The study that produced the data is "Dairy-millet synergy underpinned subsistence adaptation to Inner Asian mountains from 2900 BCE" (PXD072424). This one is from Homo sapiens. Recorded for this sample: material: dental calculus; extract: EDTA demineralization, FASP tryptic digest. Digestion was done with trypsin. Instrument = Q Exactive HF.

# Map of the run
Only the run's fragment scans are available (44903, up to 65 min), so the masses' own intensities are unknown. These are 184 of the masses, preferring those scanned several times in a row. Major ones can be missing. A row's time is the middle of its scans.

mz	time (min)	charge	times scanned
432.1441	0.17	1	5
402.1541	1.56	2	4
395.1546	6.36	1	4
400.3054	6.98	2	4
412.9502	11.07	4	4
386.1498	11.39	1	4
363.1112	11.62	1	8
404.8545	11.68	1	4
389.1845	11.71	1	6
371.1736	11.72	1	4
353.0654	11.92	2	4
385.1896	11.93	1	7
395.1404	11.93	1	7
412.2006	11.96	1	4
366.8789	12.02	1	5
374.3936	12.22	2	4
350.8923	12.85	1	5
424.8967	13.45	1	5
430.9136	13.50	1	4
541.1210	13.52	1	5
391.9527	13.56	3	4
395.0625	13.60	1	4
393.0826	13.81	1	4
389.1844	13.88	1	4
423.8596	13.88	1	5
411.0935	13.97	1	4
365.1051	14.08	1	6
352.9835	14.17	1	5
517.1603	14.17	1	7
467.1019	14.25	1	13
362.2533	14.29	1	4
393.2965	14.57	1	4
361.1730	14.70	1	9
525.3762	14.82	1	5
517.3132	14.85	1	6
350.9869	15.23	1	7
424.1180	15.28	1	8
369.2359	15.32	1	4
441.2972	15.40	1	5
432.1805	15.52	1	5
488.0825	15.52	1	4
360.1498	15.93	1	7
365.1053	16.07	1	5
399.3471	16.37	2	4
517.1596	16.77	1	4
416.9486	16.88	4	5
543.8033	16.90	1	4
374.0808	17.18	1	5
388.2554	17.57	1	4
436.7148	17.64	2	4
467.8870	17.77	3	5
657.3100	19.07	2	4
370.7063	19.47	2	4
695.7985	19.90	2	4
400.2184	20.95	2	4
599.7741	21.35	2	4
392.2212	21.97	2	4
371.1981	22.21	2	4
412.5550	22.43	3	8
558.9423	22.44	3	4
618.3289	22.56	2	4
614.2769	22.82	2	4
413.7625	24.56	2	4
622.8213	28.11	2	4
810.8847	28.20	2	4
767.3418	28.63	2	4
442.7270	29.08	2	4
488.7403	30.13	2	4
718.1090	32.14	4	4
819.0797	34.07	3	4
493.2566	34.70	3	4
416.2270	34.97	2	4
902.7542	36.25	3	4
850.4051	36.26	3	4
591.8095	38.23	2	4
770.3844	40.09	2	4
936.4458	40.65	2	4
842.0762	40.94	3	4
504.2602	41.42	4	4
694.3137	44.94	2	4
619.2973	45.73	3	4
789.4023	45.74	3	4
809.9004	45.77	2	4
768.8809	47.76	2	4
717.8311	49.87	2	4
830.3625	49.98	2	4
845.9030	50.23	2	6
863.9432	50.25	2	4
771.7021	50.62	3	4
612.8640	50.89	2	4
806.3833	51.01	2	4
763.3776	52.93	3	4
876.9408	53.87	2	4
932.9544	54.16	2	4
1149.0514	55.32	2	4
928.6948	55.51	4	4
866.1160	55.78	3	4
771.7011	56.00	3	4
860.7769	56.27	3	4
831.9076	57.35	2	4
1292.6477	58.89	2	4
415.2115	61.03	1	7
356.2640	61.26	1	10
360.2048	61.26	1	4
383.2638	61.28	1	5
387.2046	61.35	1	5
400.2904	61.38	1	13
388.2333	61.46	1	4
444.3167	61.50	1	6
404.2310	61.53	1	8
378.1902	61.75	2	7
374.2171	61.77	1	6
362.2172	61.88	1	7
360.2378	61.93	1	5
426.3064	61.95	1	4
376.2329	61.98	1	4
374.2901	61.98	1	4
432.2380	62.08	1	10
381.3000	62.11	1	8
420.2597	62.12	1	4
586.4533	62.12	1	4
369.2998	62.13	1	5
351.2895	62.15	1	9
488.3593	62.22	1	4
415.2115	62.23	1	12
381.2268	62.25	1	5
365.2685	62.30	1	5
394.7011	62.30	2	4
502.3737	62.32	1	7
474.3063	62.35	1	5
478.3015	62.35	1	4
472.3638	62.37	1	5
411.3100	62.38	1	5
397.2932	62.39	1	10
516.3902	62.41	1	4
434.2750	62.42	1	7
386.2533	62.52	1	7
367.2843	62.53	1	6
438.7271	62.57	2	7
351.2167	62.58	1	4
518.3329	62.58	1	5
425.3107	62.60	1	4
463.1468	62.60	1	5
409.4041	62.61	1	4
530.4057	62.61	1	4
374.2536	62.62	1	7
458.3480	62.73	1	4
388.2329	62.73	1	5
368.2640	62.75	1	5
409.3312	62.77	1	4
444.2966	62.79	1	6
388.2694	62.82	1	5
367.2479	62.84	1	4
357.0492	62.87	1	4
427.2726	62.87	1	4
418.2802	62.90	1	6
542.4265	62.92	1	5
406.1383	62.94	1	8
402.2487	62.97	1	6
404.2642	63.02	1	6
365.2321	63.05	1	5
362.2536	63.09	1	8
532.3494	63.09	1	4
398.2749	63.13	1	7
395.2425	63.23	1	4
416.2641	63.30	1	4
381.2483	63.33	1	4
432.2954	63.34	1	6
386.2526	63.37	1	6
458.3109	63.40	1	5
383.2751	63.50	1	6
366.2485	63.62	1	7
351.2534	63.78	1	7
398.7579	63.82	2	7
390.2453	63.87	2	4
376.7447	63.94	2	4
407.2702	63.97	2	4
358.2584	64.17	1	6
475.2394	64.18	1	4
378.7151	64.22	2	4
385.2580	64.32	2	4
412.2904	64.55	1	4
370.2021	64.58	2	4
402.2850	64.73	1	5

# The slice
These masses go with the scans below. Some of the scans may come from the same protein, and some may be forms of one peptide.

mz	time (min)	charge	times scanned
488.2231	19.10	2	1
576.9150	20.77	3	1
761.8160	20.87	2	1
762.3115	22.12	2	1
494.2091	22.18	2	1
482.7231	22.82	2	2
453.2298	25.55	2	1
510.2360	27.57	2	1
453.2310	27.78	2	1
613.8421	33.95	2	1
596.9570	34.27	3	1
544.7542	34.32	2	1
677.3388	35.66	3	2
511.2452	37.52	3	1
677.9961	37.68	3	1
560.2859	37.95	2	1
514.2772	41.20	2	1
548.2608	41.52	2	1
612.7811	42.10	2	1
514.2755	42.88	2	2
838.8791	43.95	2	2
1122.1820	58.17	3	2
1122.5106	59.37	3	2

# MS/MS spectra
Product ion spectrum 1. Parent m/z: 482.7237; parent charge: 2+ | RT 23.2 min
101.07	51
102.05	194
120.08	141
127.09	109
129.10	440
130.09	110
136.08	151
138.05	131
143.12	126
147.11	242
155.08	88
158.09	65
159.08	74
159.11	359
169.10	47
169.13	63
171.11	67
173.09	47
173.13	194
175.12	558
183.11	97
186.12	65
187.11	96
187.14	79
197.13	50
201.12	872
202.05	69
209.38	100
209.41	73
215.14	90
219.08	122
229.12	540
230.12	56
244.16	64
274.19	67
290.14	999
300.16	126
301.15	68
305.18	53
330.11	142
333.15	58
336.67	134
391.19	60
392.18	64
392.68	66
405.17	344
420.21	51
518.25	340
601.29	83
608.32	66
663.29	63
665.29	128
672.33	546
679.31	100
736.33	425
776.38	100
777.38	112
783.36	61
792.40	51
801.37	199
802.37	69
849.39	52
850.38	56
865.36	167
Hits:
#1 VEAM(+15.99)LN(+0.98)DR, 99%
Protein: Amyloid-beta precursor protein (APP, P05067) (or a close relative)
Fragment ions: imm E at 102.05, y(1)-NH3 at 158.09, y(1) at 175.12, a(2) at 201.12, AM(+15.99) internal at 219.08, b(2) at 229.12, y(2) at 290.14, b(3) at 300.16, y(5)-CH4SO++ at 301.15, y(5)++ at 333.15, y(3) at 405.17, y(4) at 518.25, y(5)-CH4SO at 601.29, y(5) at 665.29, y(6)-CH4SO at 672.33, y(6) at 736.33, y(7)-CH4SO at 801.37, y(7) at 865.36

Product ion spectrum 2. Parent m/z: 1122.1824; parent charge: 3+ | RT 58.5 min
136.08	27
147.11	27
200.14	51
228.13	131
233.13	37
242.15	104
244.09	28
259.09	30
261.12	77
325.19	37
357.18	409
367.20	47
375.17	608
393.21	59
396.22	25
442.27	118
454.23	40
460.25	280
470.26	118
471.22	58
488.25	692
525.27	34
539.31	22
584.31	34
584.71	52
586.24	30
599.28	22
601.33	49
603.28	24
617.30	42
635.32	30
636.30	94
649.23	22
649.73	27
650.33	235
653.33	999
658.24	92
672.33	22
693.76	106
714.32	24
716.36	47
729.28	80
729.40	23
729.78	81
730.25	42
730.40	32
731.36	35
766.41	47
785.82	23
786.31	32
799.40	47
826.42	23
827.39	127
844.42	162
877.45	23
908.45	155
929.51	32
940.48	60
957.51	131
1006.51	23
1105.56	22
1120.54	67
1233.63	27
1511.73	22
Hits:
#1 QPNC(+57.02)DDPETEEAALVAIDYINQ(+0.98)NLPWGYK, 65%
#2 QPNC(+57.02)DDPETEEAALVAIDYIN(+0.98)QNLPWGYK, 15%
#3 QPNC(+57.02)DDPETEEAALVAIDYINQN(+0.98)LPWGYK, 10%
Protein: Alpha-2-HS-glycoprotein (AHSG, P02765)
Fragment ions (best match): imm Y at 136.08, y(1) at 147.11, y(3) at 367.20, y(5) at 650.33, b(6) at 730.25, y(7) at 877.45, y(8) at 1006.51, y(9) at 1120.54, y(10) at 1233.63, y(12) at 1511.73

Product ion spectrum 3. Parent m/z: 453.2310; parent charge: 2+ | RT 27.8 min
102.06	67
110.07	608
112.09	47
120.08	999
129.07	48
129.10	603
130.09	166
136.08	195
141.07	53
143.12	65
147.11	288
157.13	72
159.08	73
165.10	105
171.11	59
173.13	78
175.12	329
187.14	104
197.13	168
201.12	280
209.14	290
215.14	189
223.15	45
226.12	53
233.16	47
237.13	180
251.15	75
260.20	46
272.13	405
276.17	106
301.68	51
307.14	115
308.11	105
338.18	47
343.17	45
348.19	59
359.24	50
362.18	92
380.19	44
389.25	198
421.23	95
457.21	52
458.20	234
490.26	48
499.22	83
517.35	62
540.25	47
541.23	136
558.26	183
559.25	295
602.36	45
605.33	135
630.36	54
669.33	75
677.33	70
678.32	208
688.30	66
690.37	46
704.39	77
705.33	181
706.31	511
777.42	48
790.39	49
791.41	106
Hits:
#1 HVFN(+0.98)M(+15.99)LK, 55%
Protein: Amyloid-beta precursor protein (APP, P05067), if the peptide is right
Fragment ions: imm H at 110.07, imm F at 120.08, y(1)-H2O at 129.10, y(1)-NH3 at 130.09, y(1) at 147.11, a(2) at 209.14, b(2) at 237.13, y(2) at 260.20, prec-CH4SO++ at 421.23, b(4) at 499.22, y(5)-CH4SO at 605.33, y(5) at 669.33, y(6)-CH4SO at 704.39

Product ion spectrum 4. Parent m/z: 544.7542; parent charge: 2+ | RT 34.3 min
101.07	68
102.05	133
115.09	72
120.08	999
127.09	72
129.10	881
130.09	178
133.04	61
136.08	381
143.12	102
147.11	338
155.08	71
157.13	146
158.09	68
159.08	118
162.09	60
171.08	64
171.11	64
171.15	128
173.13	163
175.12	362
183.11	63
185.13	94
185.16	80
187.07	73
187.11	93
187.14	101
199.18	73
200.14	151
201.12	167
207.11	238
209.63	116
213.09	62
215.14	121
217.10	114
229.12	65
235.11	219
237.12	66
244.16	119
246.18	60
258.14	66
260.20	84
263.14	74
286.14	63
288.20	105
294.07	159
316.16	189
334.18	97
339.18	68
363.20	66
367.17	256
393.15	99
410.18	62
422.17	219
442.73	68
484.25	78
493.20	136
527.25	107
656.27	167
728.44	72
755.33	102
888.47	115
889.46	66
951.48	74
Hits:
#1 FSVVYAKC(+57.02)D, 90%
Protein: Alpha-2-HS-glycoprotein (AHSG, P02765)
Fragment ions: imm F at 120.08, imm C(cam) at 133.04, imm Y at 136.08, a(2) at 207.11, b(2)-H2O at 217.10, b(2) at 235.11, y(2) at 294.07, b(3)-H2O at 316.16, b(3) at 334.18, YAK internal at 363.20, y(3) at 422.17, y(4) at 493.20, y(5) at 656.27, y(6) at 755.33

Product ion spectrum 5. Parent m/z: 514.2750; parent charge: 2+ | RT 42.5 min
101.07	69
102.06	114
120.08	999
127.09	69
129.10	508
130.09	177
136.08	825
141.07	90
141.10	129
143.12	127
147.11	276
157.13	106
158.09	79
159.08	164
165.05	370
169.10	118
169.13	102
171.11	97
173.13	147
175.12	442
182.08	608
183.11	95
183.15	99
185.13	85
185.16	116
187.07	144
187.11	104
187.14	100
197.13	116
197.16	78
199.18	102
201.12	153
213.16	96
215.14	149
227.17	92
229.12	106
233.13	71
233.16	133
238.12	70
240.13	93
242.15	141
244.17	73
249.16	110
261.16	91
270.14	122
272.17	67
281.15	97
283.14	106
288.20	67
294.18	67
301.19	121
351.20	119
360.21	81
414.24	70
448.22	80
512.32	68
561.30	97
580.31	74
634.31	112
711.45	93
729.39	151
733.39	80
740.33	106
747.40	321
Hits:
#1 LDGKFSVVY, 98%
Protein: Alpha-2-HS-glycoprotein (AHSG, P02765)
Fragment ions: imm F at 120.08, imm Y at 136.08, y(1) at 182.08, a(2) at 201.12, b(2) at 229.12, y(2) at 281.15, b(4) at 414.24, DGKF internal at 448.22, b(5) at 561.30, b(7)-H2O at 729.39, b(7) at 747.40

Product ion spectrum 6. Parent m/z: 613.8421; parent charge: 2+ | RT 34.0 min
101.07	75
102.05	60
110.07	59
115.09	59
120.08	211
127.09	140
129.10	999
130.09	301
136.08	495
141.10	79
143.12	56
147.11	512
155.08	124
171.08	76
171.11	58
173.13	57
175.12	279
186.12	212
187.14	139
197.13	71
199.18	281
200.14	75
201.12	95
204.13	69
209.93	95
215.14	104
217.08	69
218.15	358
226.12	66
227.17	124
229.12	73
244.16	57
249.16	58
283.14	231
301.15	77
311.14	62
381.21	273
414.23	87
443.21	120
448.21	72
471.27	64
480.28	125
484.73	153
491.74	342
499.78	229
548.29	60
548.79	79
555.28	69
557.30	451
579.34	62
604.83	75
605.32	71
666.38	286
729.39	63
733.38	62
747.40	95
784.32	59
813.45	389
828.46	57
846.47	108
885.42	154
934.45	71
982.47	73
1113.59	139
Relative to scan 5, this peptide measures about 199.13 Da heavier. Shared peaks include that scan's b(2), b(4) and b(7). Moved by the same mass: that scan's y(1) to 381.21 (y(3) here), y(2) to 480.28 (y(4) here).
Hits:
#1 LDGKFSVVYAK, 99%
Protein: Alpha-2-HS-glycoprotein (AHSG, P02765)
Fragment ions: imm F at 120.08, y(1)-H2O at 129.10, y(1)-NH3 at 130.09, imm Y at 136.08, y(1) at 147.11, GK internal at 186.12, y(2)-H2O at 200.14, a(2) at 201.12, y(2) at 218.15, b(2) at 229.12, DGK internal at 301.15, y(3) at 381.21, b(4) at 414.23, DGKF internal at 448.21, y(8)++ at 471.27, y(4) at 480.28, y(9)++ at 499.78, y(10)-H2O++ at 548.29, y(10)-NH3++ at 548.79, y(10)++ at 557.30, y(5) at 579.34, prec-H2O++ at 604.83, y(6) at 666.38, b(7)-H2O at 729.39, b(7) at 747.40, y(7) at 813.45, b(8)-H2O at 828.46, b(8) at 846.47, y(10) at 1113.59

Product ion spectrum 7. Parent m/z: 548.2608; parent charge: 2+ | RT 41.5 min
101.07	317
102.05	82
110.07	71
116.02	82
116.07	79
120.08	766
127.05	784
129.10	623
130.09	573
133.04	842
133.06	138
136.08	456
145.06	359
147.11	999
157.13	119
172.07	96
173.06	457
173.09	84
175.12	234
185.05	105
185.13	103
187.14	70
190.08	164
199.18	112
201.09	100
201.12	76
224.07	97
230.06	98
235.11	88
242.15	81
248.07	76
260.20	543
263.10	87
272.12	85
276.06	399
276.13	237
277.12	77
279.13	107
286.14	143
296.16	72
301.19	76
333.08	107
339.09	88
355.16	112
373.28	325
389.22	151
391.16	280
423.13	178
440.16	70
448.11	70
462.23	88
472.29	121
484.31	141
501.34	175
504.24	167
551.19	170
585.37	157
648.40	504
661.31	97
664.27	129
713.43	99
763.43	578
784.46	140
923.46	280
Hits:
#1 GDC(+57.02)DFQLLK, 99%
Protein: Alpha-2-HS-glycoprotein (AHSG, P02765)
Fragment ions: imm Q at 101.07, imm F at 120.08, y(1)-H2O at 129.10, y(1)-NH3 at 130.09, imm C(cam) at 133.04, a(2) at 145.06, y(1) at 147.11, b(2) at 173.06, DF-CO internal at 235.11, QL internal at 242.15, DC(+57.02)-CO internal at 248.07, y(2) at 260.20, DF internal at 263.10, DC(+57.02) internal at 276.06, FQ internal at 276.13, b(3) at 333.08, y(3) at 373.28, FQL internal at 389.22, C(+57.02)DF internal at 423.13, b(4) at 448.11, y(7)++ at 462.23, y(4)-NH3 at 484.31, y(4) at 501.34, DFQL internal at 504.24, C(+57.02)DFQ internal at 551.19, y(5) at 648.40, y(6) at 763.43, y(7) at 923.46

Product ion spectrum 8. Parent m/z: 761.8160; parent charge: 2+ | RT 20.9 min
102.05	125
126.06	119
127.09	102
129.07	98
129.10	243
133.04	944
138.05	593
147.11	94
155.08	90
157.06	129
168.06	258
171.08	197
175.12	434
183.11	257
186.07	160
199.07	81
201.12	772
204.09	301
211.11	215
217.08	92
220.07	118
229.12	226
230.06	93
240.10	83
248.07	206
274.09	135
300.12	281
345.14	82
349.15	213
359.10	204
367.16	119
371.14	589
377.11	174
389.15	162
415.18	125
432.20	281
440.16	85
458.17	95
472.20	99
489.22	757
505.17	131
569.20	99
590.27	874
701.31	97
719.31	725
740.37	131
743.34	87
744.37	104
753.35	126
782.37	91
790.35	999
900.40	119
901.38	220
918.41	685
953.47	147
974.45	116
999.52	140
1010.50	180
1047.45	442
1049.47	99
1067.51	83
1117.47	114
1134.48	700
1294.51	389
Hits:
#1 EVC(+57.02)SEQAETGPC(+57.02)R, 99%
Protein: Amyloid-beta precursor protein (APP, P05067)
Fragment ions: a(1) at 102.05, GP-CO internal at 127.09, imm C(cam) at 133.04, GP internal at 155.08, y(1) at 175.12, SE-H2O internal at 199.07, a(2) at 201.12, b(2)-H2O at 211.11, SE internal at 217.08, C(+57.02)S-CO internal at 220.07, b(2) at 229.12, C(+57.02)S-H2O internal at 230.06, C(+57.02)S internal at 248.07, SEQ internal at 345.14, C(+57.02)SE-H2O internal at 359.10, b(3)-H2O at 371.14, C(+57.02)SE internal at 377.11, b(3) at 389.15, y(3)-NH3 at 415.18, y(3) at 432.20, b(4)-H2O at 458.17, y(4)-NH3 at 472.20, y(4) at 489.22, C(+57.02)SEQ internal at 505.17, y(5) at 590.27, y(6)-H2O at 701.31, y(6) at 719.31, y(7) at 790.35, y(8)-H2O at 900.40, y(8)-NH3 at 901.38, y(8) at 918.41, y(9) at 1047.45, y(10) at 1134.48, y(11) at 1294.51

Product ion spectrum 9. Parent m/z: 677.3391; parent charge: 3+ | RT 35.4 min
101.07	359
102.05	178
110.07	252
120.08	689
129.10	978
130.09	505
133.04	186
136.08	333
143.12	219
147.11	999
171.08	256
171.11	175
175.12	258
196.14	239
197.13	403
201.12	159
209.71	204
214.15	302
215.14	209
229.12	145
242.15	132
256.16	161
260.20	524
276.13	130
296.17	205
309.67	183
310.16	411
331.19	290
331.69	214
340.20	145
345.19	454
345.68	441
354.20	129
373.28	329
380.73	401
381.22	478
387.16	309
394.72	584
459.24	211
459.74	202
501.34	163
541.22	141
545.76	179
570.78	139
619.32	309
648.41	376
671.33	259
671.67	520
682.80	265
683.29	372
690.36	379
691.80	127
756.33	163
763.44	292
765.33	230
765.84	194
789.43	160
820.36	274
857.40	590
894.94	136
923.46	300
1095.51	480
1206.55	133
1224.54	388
Compared with scan 7, this peptide measures about 934.49 Da heavier. Shared peaks include scan 7's y(1), y(2), y(3), y(4), y(5), y(6) and y(7).
Hits:
#1 QLKEHAVEGDC(+57.02)DFQLLK, 99%
Protein: Alpha-2-HS-glycoprotein (AHSG, P02765)
Fragment ions: a(1) at 101.07, imm E at 102.05, imm H at 110.07, imm F at 120.08, y(1)-H2O at 129.10, y(1)-NH3 at 130.09, imm C(cam) at 133.04, AV-CO internal at 143.12, y(1) at 147.11, AV internal at 171.11, VE-CO internal at 201.12, a(2) at 214.15, VE internal at 229.12, b(2) at 242.15, y(2) at 260.20, FQ internal at 276.13, b(5)-H2O++ at 309.67, b(5)-NH3++ at 310.16, b(6)-H2O++ at 345.19, b(6)-NH3++ at 345.68, b(6)++ at 354.20, y(3) at 373.28, b(7)-H2O++ at 394.72, b(8)-H2O++ at 459.24, b(8)-NH3++ at 459.74, y(4) at 501.34, b(10)-NH3++ at 545.76, b(5)-NH3 at 619.32, y(5) at 648.41, prec-H2O+++ at 671.33, prec-NH3+++ at 671.67, b(12)-H2O++ at 682.80, b(12)-NH3++ at 683.29, b(6)-NH3 at 690.36, b(12)++ at 691.80, b(13)-H2O++ at 756.33, y(6) at 763.44, b(13)++ at 765.33, b(7)-NH3 at 789.43, b(14)-H2O++ at 820.36, y(15)++ at 894.94, y(7) at 923.46, y(9) at 1095.51, y(10)-H2O at 1206.55, y(10) at 1224.54

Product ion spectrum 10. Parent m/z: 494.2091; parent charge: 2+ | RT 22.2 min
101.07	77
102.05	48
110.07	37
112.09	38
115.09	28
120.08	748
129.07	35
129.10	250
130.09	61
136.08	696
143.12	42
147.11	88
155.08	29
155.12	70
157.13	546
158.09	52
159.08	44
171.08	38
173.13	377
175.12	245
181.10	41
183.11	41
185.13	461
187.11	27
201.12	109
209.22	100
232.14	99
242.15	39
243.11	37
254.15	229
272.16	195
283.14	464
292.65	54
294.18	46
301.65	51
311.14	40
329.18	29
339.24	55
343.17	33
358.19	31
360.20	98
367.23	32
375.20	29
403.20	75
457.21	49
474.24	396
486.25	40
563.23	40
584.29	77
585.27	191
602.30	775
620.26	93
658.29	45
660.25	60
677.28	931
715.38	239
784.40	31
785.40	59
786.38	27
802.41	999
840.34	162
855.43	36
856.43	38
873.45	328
Hits:
#1 FYGGC(+57.02)GGNR, 99%
Protein: Amyloid-beta precursor protein (APP, P05067)
Fragment ions: imm R-NH3 at 112.09, imm F at 120.08, imm Y at 136.08, y(1)-NH3 at 158.09, y(1) at 175.12, a(2) at 283.14, b(2) at 311.14, y(4) at 403.20, y(5) at 563.23, y(6) at 620.26, y(7)-NH3 at 660.25, y(7) at 677.28, y(8) at 840.34

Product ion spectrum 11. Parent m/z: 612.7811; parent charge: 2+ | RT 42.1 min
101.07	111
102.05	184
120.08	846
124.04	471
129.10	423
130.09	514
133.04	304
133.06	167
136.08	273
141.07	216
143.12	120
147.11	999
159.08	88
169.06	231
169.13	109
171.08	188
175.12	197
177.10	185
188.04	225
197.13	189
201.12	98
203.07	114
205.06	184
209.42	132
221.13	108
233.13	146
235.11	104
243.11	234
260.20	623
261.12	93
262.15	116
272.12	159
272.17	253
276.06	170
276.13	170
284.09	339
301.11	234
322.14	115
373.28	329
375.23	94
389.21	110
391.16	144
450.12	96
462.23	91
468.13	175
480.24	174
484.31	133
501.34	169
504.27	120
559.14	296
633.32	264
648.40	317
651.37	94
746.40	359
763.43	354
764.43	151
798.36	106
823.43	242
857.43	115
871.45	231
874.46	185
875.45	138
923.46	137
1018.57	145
Against scan 7, this peptide measures about 129.04 Da heavier. Shared peaks include scan 7's y(1), y(2), y(3), y(4), y(5), y(6), y(7) and y(7)++.
Hits:
#1 EGDC(+57.02)DFQLLK, 99%
Protein: Alpha-2-HS-glycoprotein (AHSG, P02765)
Fragment ions: imm Q at 101.07, a(1) at 102.05, imm F at 120.08, y(1)-H2O at 129.10, y(1)-NH3 at 130.09, imm C(cam) at 133.04, y(1) at 147.11, a(2) at 159.08, b(2)-H2O at 169.06, y(2) at 260.20, DC(+57.02) internal at 276.06, FQ internal at 276.13, b(3)-H2O at 284.09, y(3) at 373.28, DFQ internal at 391.16, y(7)++ at 462.23, y(4)-NH3 at 484.31, y(4) at 501.34, b(5)-H2O at 559.14, y(5) at 648.40, y(6)-NH3 at 746.40, y(6) at 763.43, y(7) at 923.46

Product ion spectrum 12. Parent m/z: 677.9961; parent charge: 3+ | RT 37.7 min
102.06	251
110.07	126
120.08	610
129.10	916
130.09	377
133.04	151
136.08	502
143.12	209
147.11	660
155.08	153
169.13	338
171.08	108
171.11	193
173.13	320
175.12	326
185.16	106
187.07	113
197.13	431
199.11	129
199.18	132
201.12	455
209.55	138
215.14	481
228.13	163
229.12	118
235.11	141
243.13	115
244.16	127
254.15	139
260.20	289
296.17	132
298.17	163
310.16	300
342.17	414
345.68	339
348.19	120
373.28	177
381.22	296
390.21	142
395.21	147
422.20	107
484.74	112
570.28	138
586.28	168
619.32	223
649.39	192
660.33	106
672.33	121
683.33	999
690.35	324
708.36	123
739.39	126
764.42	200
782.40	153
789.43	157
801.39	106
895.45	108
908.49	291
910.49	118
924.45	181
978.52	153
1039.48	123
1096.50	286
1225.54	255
Against scan 9, this peptide measures about 1.97 Da heavier. Shared peaks include that scan's y(1), y(2) and y(3).
Hits:
#1 Q(+0.98)LKEHAVEGDC(+57.02)DFQ(+0.98)LLK, 95%
Protein: Alpha-2-HS-glycoprotein (AHSG, P02765)
Fragment ions: a(1) at 102.06, imm H at 110.07, imm F at 120.08, y(1)-H2O at 129.10, y(1)-NH3 at 130.09, imm C(cam) at 133.04, y(1) at 147.11, a(2) at 215.14, b(2) at 243.13, y(2) at 260.20, b(5)-H2O++ at 310.16, b(6)-H2O++ at 345.68, y(3) at 373.28, b(7)-H2O++ at 395.21, b(5)-H2O at 619.32, y(5) at 649.39, b(6)-H2O at 690.35, b(6) at 708.36, y(6) at 764.42, b(7)-H2O at 789.43, y(7) at 924.45, y(8) at 1039.48, y(9) at 1096.50, y(10) at 1225.54

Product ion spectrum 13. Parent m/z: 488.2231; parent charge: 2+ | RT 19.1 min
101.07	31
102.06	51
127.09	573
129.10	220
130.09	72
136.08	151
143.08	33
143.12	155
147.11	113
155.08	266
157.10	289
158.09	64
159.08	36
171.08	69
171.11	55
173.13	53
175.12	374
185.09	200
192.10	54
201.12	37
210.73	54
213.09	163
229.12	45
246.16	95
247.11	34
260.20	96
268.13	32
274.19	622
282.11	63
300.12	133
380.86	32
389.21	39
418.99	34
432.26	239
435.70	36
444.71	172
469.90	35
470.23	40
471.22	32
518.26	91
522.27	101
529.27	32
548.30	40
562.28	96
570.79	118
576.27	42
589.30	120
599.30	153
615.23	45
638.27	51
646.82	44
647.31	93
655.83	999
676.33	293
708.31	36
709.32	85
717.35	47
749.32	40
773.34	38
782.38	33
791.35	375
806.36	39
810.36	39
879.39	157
Hits:
#1 SPDSAEDVR, 99%
Protein: Alpha-2-HS-glycoprotein (AHSG, P02765)
Fragment ions: imm E at 102.06, a(2) at 157.10, y(1)-NH3 at 158.09, y(1) at 175.12, b(2) at 185.09, y(2) at 274.19, b(3)-H2O at 282.11, b(3) at 300.12, y(3) at 389.21, y(8)-H2O++ at 435.70, y(8)++ at 444.71, y(4) at 518.26, y(5) at 589.30, PDSAED internal at 615.23, y(6) at 676.33, y(7)-H2O at 773.34, y(7) at 791.35

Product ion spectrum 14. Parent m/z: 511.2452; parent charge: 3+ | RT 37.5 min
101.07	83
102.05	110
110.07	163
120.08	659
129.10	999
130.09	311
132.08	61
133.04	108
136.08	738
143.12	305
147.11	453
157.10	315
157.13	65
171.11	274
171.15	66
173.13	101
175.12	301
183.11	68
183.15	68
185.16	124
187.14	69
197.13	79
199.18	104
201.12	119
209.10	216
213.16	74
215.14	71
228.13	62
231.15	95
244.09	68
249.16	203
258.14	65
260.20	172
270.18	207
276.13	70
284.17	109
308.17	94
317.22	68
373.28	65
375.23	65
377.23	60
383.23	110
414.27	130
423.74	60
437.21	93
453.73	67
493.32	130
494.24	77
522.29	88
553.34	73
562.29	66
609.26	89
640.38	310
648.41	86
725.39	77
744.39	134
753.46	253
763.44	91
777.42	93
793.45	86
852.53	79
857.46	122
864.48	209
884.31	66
Relative to scan 11, this peptide measures about 307.17 Da heavier. Shared peaks include scan 11's y(1), y(2), y(3), y(5) and y(6).
Hits:
#1 HAVEGDC(+57.02)DFQLLK, 99%
Protein: Alpha-2-HS-glycoprotein (AHSG, P02765)
Fragment ions: imm Q at 101.07, imm E at 102.05, imm H at 110.07, imm F at 120.08, y(1)-H2O at 129.10, y(1)-NH3 at 130.09, imm C(cam) at 133.04, y(1) at 147.11, y(3)++ at 187.14, b(2) at 209.10, y(2) at 260.20, b(3) at 308.17, y(3) at 373.28, b(4) at 437.21, b(5) at 494.24, b(6) at 609.26, y(5) at 648.41, y(6) at 763.44, b(8) at 884.31

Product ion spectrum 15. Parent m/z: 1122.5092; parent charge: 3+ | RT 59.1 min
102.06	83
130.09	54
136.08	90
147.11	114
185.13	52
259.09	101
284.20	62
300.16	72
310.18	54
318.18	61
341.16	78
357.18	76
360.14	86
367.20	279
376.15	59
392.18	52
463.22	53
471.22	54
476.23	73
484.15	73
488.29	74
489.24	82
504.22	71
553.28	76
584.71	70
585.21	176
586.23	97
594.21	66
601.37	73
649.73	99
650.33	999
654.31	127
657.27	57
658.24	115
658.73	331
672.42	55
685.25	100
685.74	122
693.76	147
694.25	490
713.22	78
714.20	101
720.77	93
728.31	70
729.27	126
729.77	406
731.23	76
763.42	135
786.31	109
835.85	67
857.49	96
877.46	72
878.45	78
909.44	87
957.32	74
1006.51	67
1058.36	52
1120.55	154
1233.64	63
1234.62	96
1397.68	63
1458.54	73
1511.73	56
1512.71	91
Hits:
#1 QPN(+0.98)C(+57.02)DDPETEEAALVAIDYINQ(+0.98)NLPWGYK, 55%
#2 QPN(+0.98)C(+57.02)DDPETEEAALVAIDYINQN(+0.98)LPWGYK, 30%
#3 QPN(+0.98)C(+57.02)DDPETEEAALVAIDYIN(+0.98)QNLPWGYK, 5%
Protein: Alpha-2-HS-glycoprotein (AHSG, P02765)
Fragment ions (best match): imm E at 102.06, y(1)-NH3 at 130.09, imm Y at 136.08, y(1) at 147.11, ALV internal at 284.20, AID internal at 300.16, y(2) at 310.18, PWG internal at 341.16, INQ(+0.98) internal at 357.18, ETE internal at 360.14, y(3) at 367.20, IDY internal at 392.18, AIDY internal at 463.22, INQ(+0.98)N internal at 471.22, b(4)-NH3 at 484.15, PWGY internal at 504.22, y(4) at 553.28, y(5) at 650.33, b(6)-H2O at 713.22, b(6)-NH3 at 714.20, b(6) at 731.23, y(6) at 763.42, y(7) at 877.46, b(8) at 957.32, y(8) at 1006.51, b(9) at 1058.36, y(9) at 1120.55, y(10) at 1233.64, b(13) at 1458.54, y(12) at 1511.73

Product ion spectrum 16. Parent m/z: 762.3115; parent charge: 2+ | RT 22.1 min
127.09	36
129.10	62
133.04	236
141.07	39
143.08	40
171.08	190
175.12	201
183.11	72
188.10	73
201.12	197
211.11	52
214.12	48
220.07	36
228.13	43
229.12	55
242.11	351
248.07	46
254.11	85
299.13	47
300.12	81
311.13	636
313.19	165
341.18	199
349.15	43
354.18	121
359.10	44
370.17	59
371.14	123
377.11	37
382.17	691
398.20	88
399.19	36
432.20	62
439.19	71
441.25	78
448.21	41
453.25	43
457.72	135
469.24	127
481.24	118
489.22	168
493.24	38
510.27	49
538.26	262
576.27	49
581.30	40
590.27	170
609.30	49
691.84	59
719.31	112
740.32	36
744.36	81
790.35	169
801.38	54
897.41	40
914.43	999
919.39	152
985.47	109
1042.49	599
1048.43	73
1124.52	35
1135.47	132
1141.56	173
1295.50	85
Against scan 8, this peptide measures about 0.99 Da heavier. Recurring here: scan 8's b(2), y(1), y(3), y(4), y(5), y(6) and y(7). Moved by the same mass: that scan's y(8) to 919.39, y(9) to 1048.43, y(10) to 1135.47, y(11) to 1295.50.
Hits:
#1 EVC(+57.02)SEQ(+0.98)AETGPC(+57.02)R, 99%
Protein: Amyloid-beta precursor protein (APP, P05067)
Fragment ions: imm C(cam) at 133.04, y(1) at 175.12, a(2) at 201.12, b(2)-H2O at 211.11, b(2) at 229.12, C(+57.02)SE-H2O internal at 359.10, b(3)-H2O at 371.14, C(+57.02)SE internal at 377.11, y(3) at 432.20, y(4) at 489.22, y(5) at 590.27, y(6) at 719.31, y(7) at 790.35, y(8) at 919.39, y(9) at 1048.43, y(10) at 1135.47, y(11) at 1295.50

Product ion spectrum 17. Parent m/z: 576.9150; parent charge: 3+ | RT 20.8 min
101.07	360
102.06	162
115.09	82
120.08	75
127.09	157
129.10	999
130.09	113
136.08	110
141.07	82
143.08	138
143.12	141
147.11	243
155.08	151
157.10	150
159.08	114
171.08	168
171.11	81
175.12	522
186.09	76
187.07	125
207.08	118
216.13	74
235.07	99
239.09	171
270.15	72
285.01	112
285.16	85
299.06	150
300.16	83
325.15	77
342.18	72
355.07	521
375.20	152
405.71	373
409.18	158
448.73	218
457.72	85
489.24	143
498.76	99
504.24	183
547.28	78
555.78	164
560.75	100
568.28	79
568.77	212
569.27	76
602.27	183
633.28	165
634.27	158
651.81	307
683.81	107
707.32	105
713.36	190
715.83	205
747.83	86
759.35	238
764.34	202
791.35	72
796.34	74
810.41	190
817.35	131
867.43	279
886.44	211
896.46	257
Hits:
#1 M(+15.99)SQVMREW(+31.99)EEAER, 50%
#2 M(+15.99)SQVM(+31.99)REWEEAER, 40%
Protein: Amyloid-beta precursor protein (APP, P05067)
Fragment ions (best match): imm Q at 101.07, imm E at 102.06, b(2)-CH4SO at 171.08, y(1) at 175.12, a(2) at 207.08, b(2) at 235.07, y(3) at 375.20, y(4) at 504.24, y(5) at 633.28, y(9)++ at 634.27, y(10)++ at 683.81, y(11)++ at 747.83, y(12)++ at 791.35

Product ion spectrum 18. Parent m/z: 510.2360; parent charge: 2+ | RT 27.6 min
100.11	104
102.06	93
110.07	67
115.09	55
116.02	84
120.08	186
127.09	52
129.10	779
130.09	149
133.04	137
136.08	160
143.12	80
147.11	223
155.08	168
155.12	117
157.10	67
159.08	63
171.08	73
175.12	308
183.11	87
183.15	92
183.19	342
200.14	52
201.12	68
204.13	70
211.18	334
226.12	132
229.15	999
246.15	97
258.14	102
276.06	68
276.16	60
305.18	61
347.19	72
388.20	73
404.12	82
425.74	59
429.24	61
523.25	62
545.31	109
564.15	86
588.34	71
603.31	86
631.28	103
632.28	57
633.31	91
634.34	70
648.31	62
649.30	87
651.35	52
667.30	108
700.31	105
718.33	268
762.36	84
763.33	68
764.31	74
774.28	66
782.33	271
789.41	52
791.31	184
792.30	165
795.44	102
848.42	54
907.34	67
Hits:
#1 KVC(+57.02)QDC(+57.02)PL, 95%
Protein: Alpha-2-HS-glycoprotein (AHSG, P02765)
Fragment ions: imm C(cam) at 133.04, y(2) at 229.15, b(3) at 388.20, b(5) at 631.28, y(5) at 632.28, b(6)-NH3 at 774.28, b(6) at 791.31, y(6) at 792.30

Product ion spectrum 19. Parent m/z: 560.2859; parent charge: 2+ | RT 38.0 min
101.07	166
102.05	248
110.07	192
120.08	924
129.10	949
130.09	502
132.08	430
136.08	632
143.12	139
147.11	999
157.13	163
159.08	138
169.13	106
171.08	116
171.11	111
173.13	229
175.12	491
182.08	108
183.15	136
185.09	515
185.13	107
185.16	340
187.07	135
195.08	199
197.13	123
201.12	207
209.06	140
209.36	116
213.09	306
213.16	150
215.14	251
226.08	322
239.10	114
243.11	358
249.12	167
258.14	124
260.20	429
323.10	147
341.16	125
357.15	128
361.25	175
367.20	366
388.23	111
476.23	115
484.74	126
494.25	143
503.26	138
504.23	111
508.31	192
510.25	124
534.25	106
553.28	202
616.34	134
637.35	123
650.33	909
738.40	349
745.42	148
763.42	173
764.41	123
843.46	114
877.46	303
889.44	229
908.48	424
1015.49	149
Hits:
#1 NQNLPWGYK, 99%
Protein: Alpha-2-HS-glycoprotein (AHSG, P02765)
Fragment ions: imm Q at 101.07, y(1)-H2O at 129.10, y(1)-NH3 at 130.09, imm Y at 136.08, y(1) at 147.11, b(2)-NH3 at 226.08, b(2) at 243.11, PWG internal at 341.16, b(3) at 357.15, y(3) at 367.20, y(8)++ at 503.26, y(4) at 553.28, y(5) at 650.33, y(6) at 763.42, y(7) at 877.46

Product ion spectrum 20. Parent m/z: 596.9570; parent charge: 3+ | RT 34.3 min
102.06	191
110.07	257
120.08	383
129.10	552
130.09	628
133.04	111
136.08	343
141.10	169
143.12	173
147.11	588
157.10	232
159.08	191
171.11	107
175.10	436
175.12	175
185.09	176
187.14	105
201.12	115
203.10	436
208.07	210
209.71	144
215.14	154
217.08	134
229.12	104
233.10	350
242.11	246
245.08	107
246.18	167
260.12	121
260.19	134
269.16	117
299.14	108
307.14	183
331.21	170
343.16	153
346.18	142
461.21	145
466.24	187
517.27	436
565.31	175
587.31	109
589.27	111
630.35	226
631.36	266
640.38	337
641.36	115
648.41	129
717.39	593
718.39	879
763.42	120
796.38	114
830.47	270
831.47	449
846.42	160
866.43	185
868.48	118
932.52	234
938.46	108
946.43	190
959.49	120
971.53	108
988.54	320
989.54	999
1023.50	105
Compared with scan 9, the neutral mass is about 241.15 Da lighter. The peaks in common include scan 9's y(1), y(2), y(5) and y(6).
Hits:
#1 KEHAVEGDC(+57.02)DFQLLK, 99%
Protein: Alpha-2-HS-glycoprotein (AHSG, P02765)
Fragment ions: imm E at 102.06, imm H at 110.07, imm F at 120.08, y(1)-H2O at 129.10, y(1)-NH3 at 130.09, imm C(cam) at 133.04, y(1) at 147.11, y(3)++ at 187.14, y(2) at 260.19, b(4) at 466.24, b(5) at 565.31, y(5) at 648.41, y(6) at 763.42

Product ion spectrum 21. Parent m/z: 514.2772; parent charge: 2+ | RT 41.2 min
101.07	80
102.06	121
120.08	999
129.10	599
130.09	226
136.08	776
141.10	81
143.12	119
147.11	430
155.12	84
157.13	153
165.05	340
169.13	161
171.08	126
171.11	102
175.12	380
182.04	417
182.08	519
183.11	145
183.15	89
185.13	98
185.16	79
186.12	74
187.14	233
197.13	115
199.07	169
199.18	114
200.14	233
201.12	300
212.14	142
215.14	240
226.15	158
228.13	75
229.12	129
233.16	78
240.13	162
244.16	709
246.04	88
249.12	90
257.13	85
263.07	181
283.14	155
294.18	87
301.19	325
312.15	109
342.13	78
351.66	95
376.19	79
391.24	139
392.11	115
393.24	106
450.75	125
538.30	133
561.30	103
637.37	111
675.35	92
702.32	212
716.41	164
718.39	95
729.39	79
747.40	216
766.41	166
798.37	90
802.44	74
Same precursor as scan 5. Recurring here: scan 5's b(2), b(5), b(7) and y(1).
Hits:
#1 LDGKFSVVY, 60%
Protein: Alpha-2-HS-glycoprotein (AHSG, P02765), if the peptide is right
Fragment ions: imm F at 120.08, imm Y at 136.08, y(1) at 182.08, a(2) at 201.12, b(2) at 229.12, b(5) at 561.30, b(7)-H2O at 729.39, b(7) at 747.40

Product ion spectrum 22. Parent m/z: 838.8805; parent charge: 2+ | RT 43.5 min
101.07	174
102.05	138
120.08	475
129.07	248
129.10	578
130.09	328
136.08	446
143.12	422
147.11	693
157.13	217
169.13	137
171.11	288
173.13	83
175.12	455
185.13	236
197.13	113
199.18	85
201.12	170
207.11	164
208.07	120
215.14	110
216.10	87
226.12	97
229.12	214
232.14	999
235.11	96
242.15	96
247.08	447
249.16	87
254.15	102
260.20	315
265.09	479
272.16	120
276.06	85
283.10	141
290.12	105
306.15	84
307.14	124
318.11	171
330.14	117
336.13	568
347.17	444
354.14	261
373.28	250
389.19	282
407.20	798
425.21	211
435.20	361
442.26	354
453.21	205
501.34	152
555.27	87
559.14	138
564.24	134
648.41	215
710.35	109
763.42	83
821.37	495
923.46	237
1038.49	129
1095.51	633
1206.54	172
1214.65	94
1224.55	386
Against scan 20, the neutral mass is about 112.10 Da lighter. The peaks in common include scan 20's y(1), y(2), y(5) and y(6). Shifted by that mass: scan 20's b(4) to 354.14 (b(3) here), b(5) to 453.21 (b(4) here).
Hits:
#1 EH(+15.99)AVEGDC(+57.02)DFQLLK, 75%
Protein: Alpha-2-HS-glycoprotein (AHSG, P02765), if the peptide is right
Fragment ions: imm Q at 101.07, a(1) at 102.05, imm F at 120.08, y(1)-H2O at 129.10, y(1)-NH3 at 130.09, y(1) at 147.11, y(2) at 260.20, b(2)-H2O at 265.09, b(2) at 283.10, b(3)-H2O at 336.13, b(3) at 354.14, y(3) at 373.28, a(4) at 425.21, b(4)-H2O at 435.20, b(4) at 453.21, y(4) at 501.34, b(5)-H2O at 564.24, y(5) at 648.41, y(6) at 763.42, y(7) at 923.46, y(8) at 1038.49, y(9) at 1095.51, y(10)-H2O at 1206.54, y(10) at 1224.55

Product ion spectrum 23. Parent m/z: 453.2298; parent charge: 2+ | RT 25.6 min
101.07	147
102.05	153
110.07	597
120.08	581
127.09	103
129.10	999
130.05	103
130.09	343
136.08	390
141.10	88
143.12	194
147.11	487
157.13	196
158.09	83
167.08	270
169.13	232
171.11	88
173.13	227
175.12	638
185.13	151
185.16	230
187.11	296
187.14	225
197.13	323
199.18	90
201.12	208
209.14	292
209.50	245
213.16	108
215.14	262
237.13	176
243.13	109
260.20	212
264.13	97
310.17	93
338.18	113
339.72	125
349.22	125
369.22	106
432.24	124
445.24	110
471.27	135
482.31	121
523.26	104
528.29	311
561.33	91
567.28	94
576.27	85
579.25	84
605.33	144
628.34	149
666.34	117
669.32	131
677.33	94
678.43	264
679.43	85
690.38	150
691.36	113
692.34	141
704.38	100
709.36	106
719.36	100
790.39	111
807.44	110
Hits: unassigned

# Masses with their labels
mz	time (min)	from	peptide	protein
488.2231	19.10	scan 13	SPDSAEDVR	AHSG
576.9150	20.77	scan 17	M(+15.99)SQVMREW(+31.99)EEAER (site uncertain)	APP
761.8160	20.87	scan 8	EVC(+57.02)SEQAETGPC(+57.02)R	APP
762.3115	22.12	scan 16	EVC(+57.02)SEQ(+0.98)AETGPC(+57.02)R	APP
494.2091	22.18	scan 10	FYGGC(+57.02)GGNR	APP
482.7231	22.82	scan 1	VEAM(+15.99)LN(+0.98)DR	APP (or a close relative)
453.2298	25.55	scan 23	unknown	-
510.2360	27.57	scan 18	KVC(+57.02)QDC(+57.02)PL	AHSG
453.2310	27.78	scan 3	HVFN(+0.98)M(+15.99)LK (uncertain)	APP, if the peptide is right
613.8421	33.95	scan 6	LDGKFSVVYAK	AHSG
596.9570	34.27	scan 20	KEHAVEGDC(+57.02)DFQLLK	AHSG
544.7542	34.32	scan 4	FSVVYAKC(+57.02)D	AHSG
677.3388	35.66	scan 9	QLKEHAVEGDC(+57.02)DFQLLK	AHSG
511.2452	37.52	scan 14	HAVEGDC(+57.02)DFQLLK	AHSG
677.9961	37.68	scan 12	Q(+0.98)LKEHAVEGDC(+57.02)DFQ(+0.98)LLK	AHSG
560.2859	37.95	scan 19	NQNLPWGYK	AHSG
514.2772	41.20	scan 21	LDGKFSVVY (uncertain)	AHSG, if the peptide is right
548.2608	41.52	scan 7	GDC(+57.02)DFQLLK	AHSG
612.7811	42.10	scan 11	EGDC(+57.02)DFQLLK	AHSG
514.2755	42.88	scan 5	LDGKFSVVY	AHSG
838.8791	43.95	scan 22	EH(+15.99)AVEGDC(+57.02)DFQLLK (uncertain)	AHSG, if the peptide is right
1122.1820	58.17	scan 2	QPNC(+57.02)DDPETEEAALVAIDYINQ(+0.98)NLPWGYK (site uncertain)	AHSG
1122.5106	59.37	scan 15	QPN(+0.98)C(+57.02)DDPETEEAALVAIDYINQ(+0.98)NLPWGYK (site uncertain)	AHSG

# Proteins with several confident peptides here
- Scans 1, 8, 10, 16 and 17: 4 peptides of Amyloid-beta precursor protein (APP, P05067). These scans cover residues 289-301, 320-328, 406-418 and 461-468 of its 770 residues. 1 of the peptides could also come from a close relative. Scan 3 may belong here too.
- Scans 2, 4, 5, 6, 7, 9, 11, 12, 13, 14, 15, 18, 19 and 20: 12 peptides of Alpha-2-HS-glycoprotein (AHSG, P02765). These scans cover residues 29-57, 104-133 and 135-151 of its 367 residues. Scans 21 and 22 may belong here too.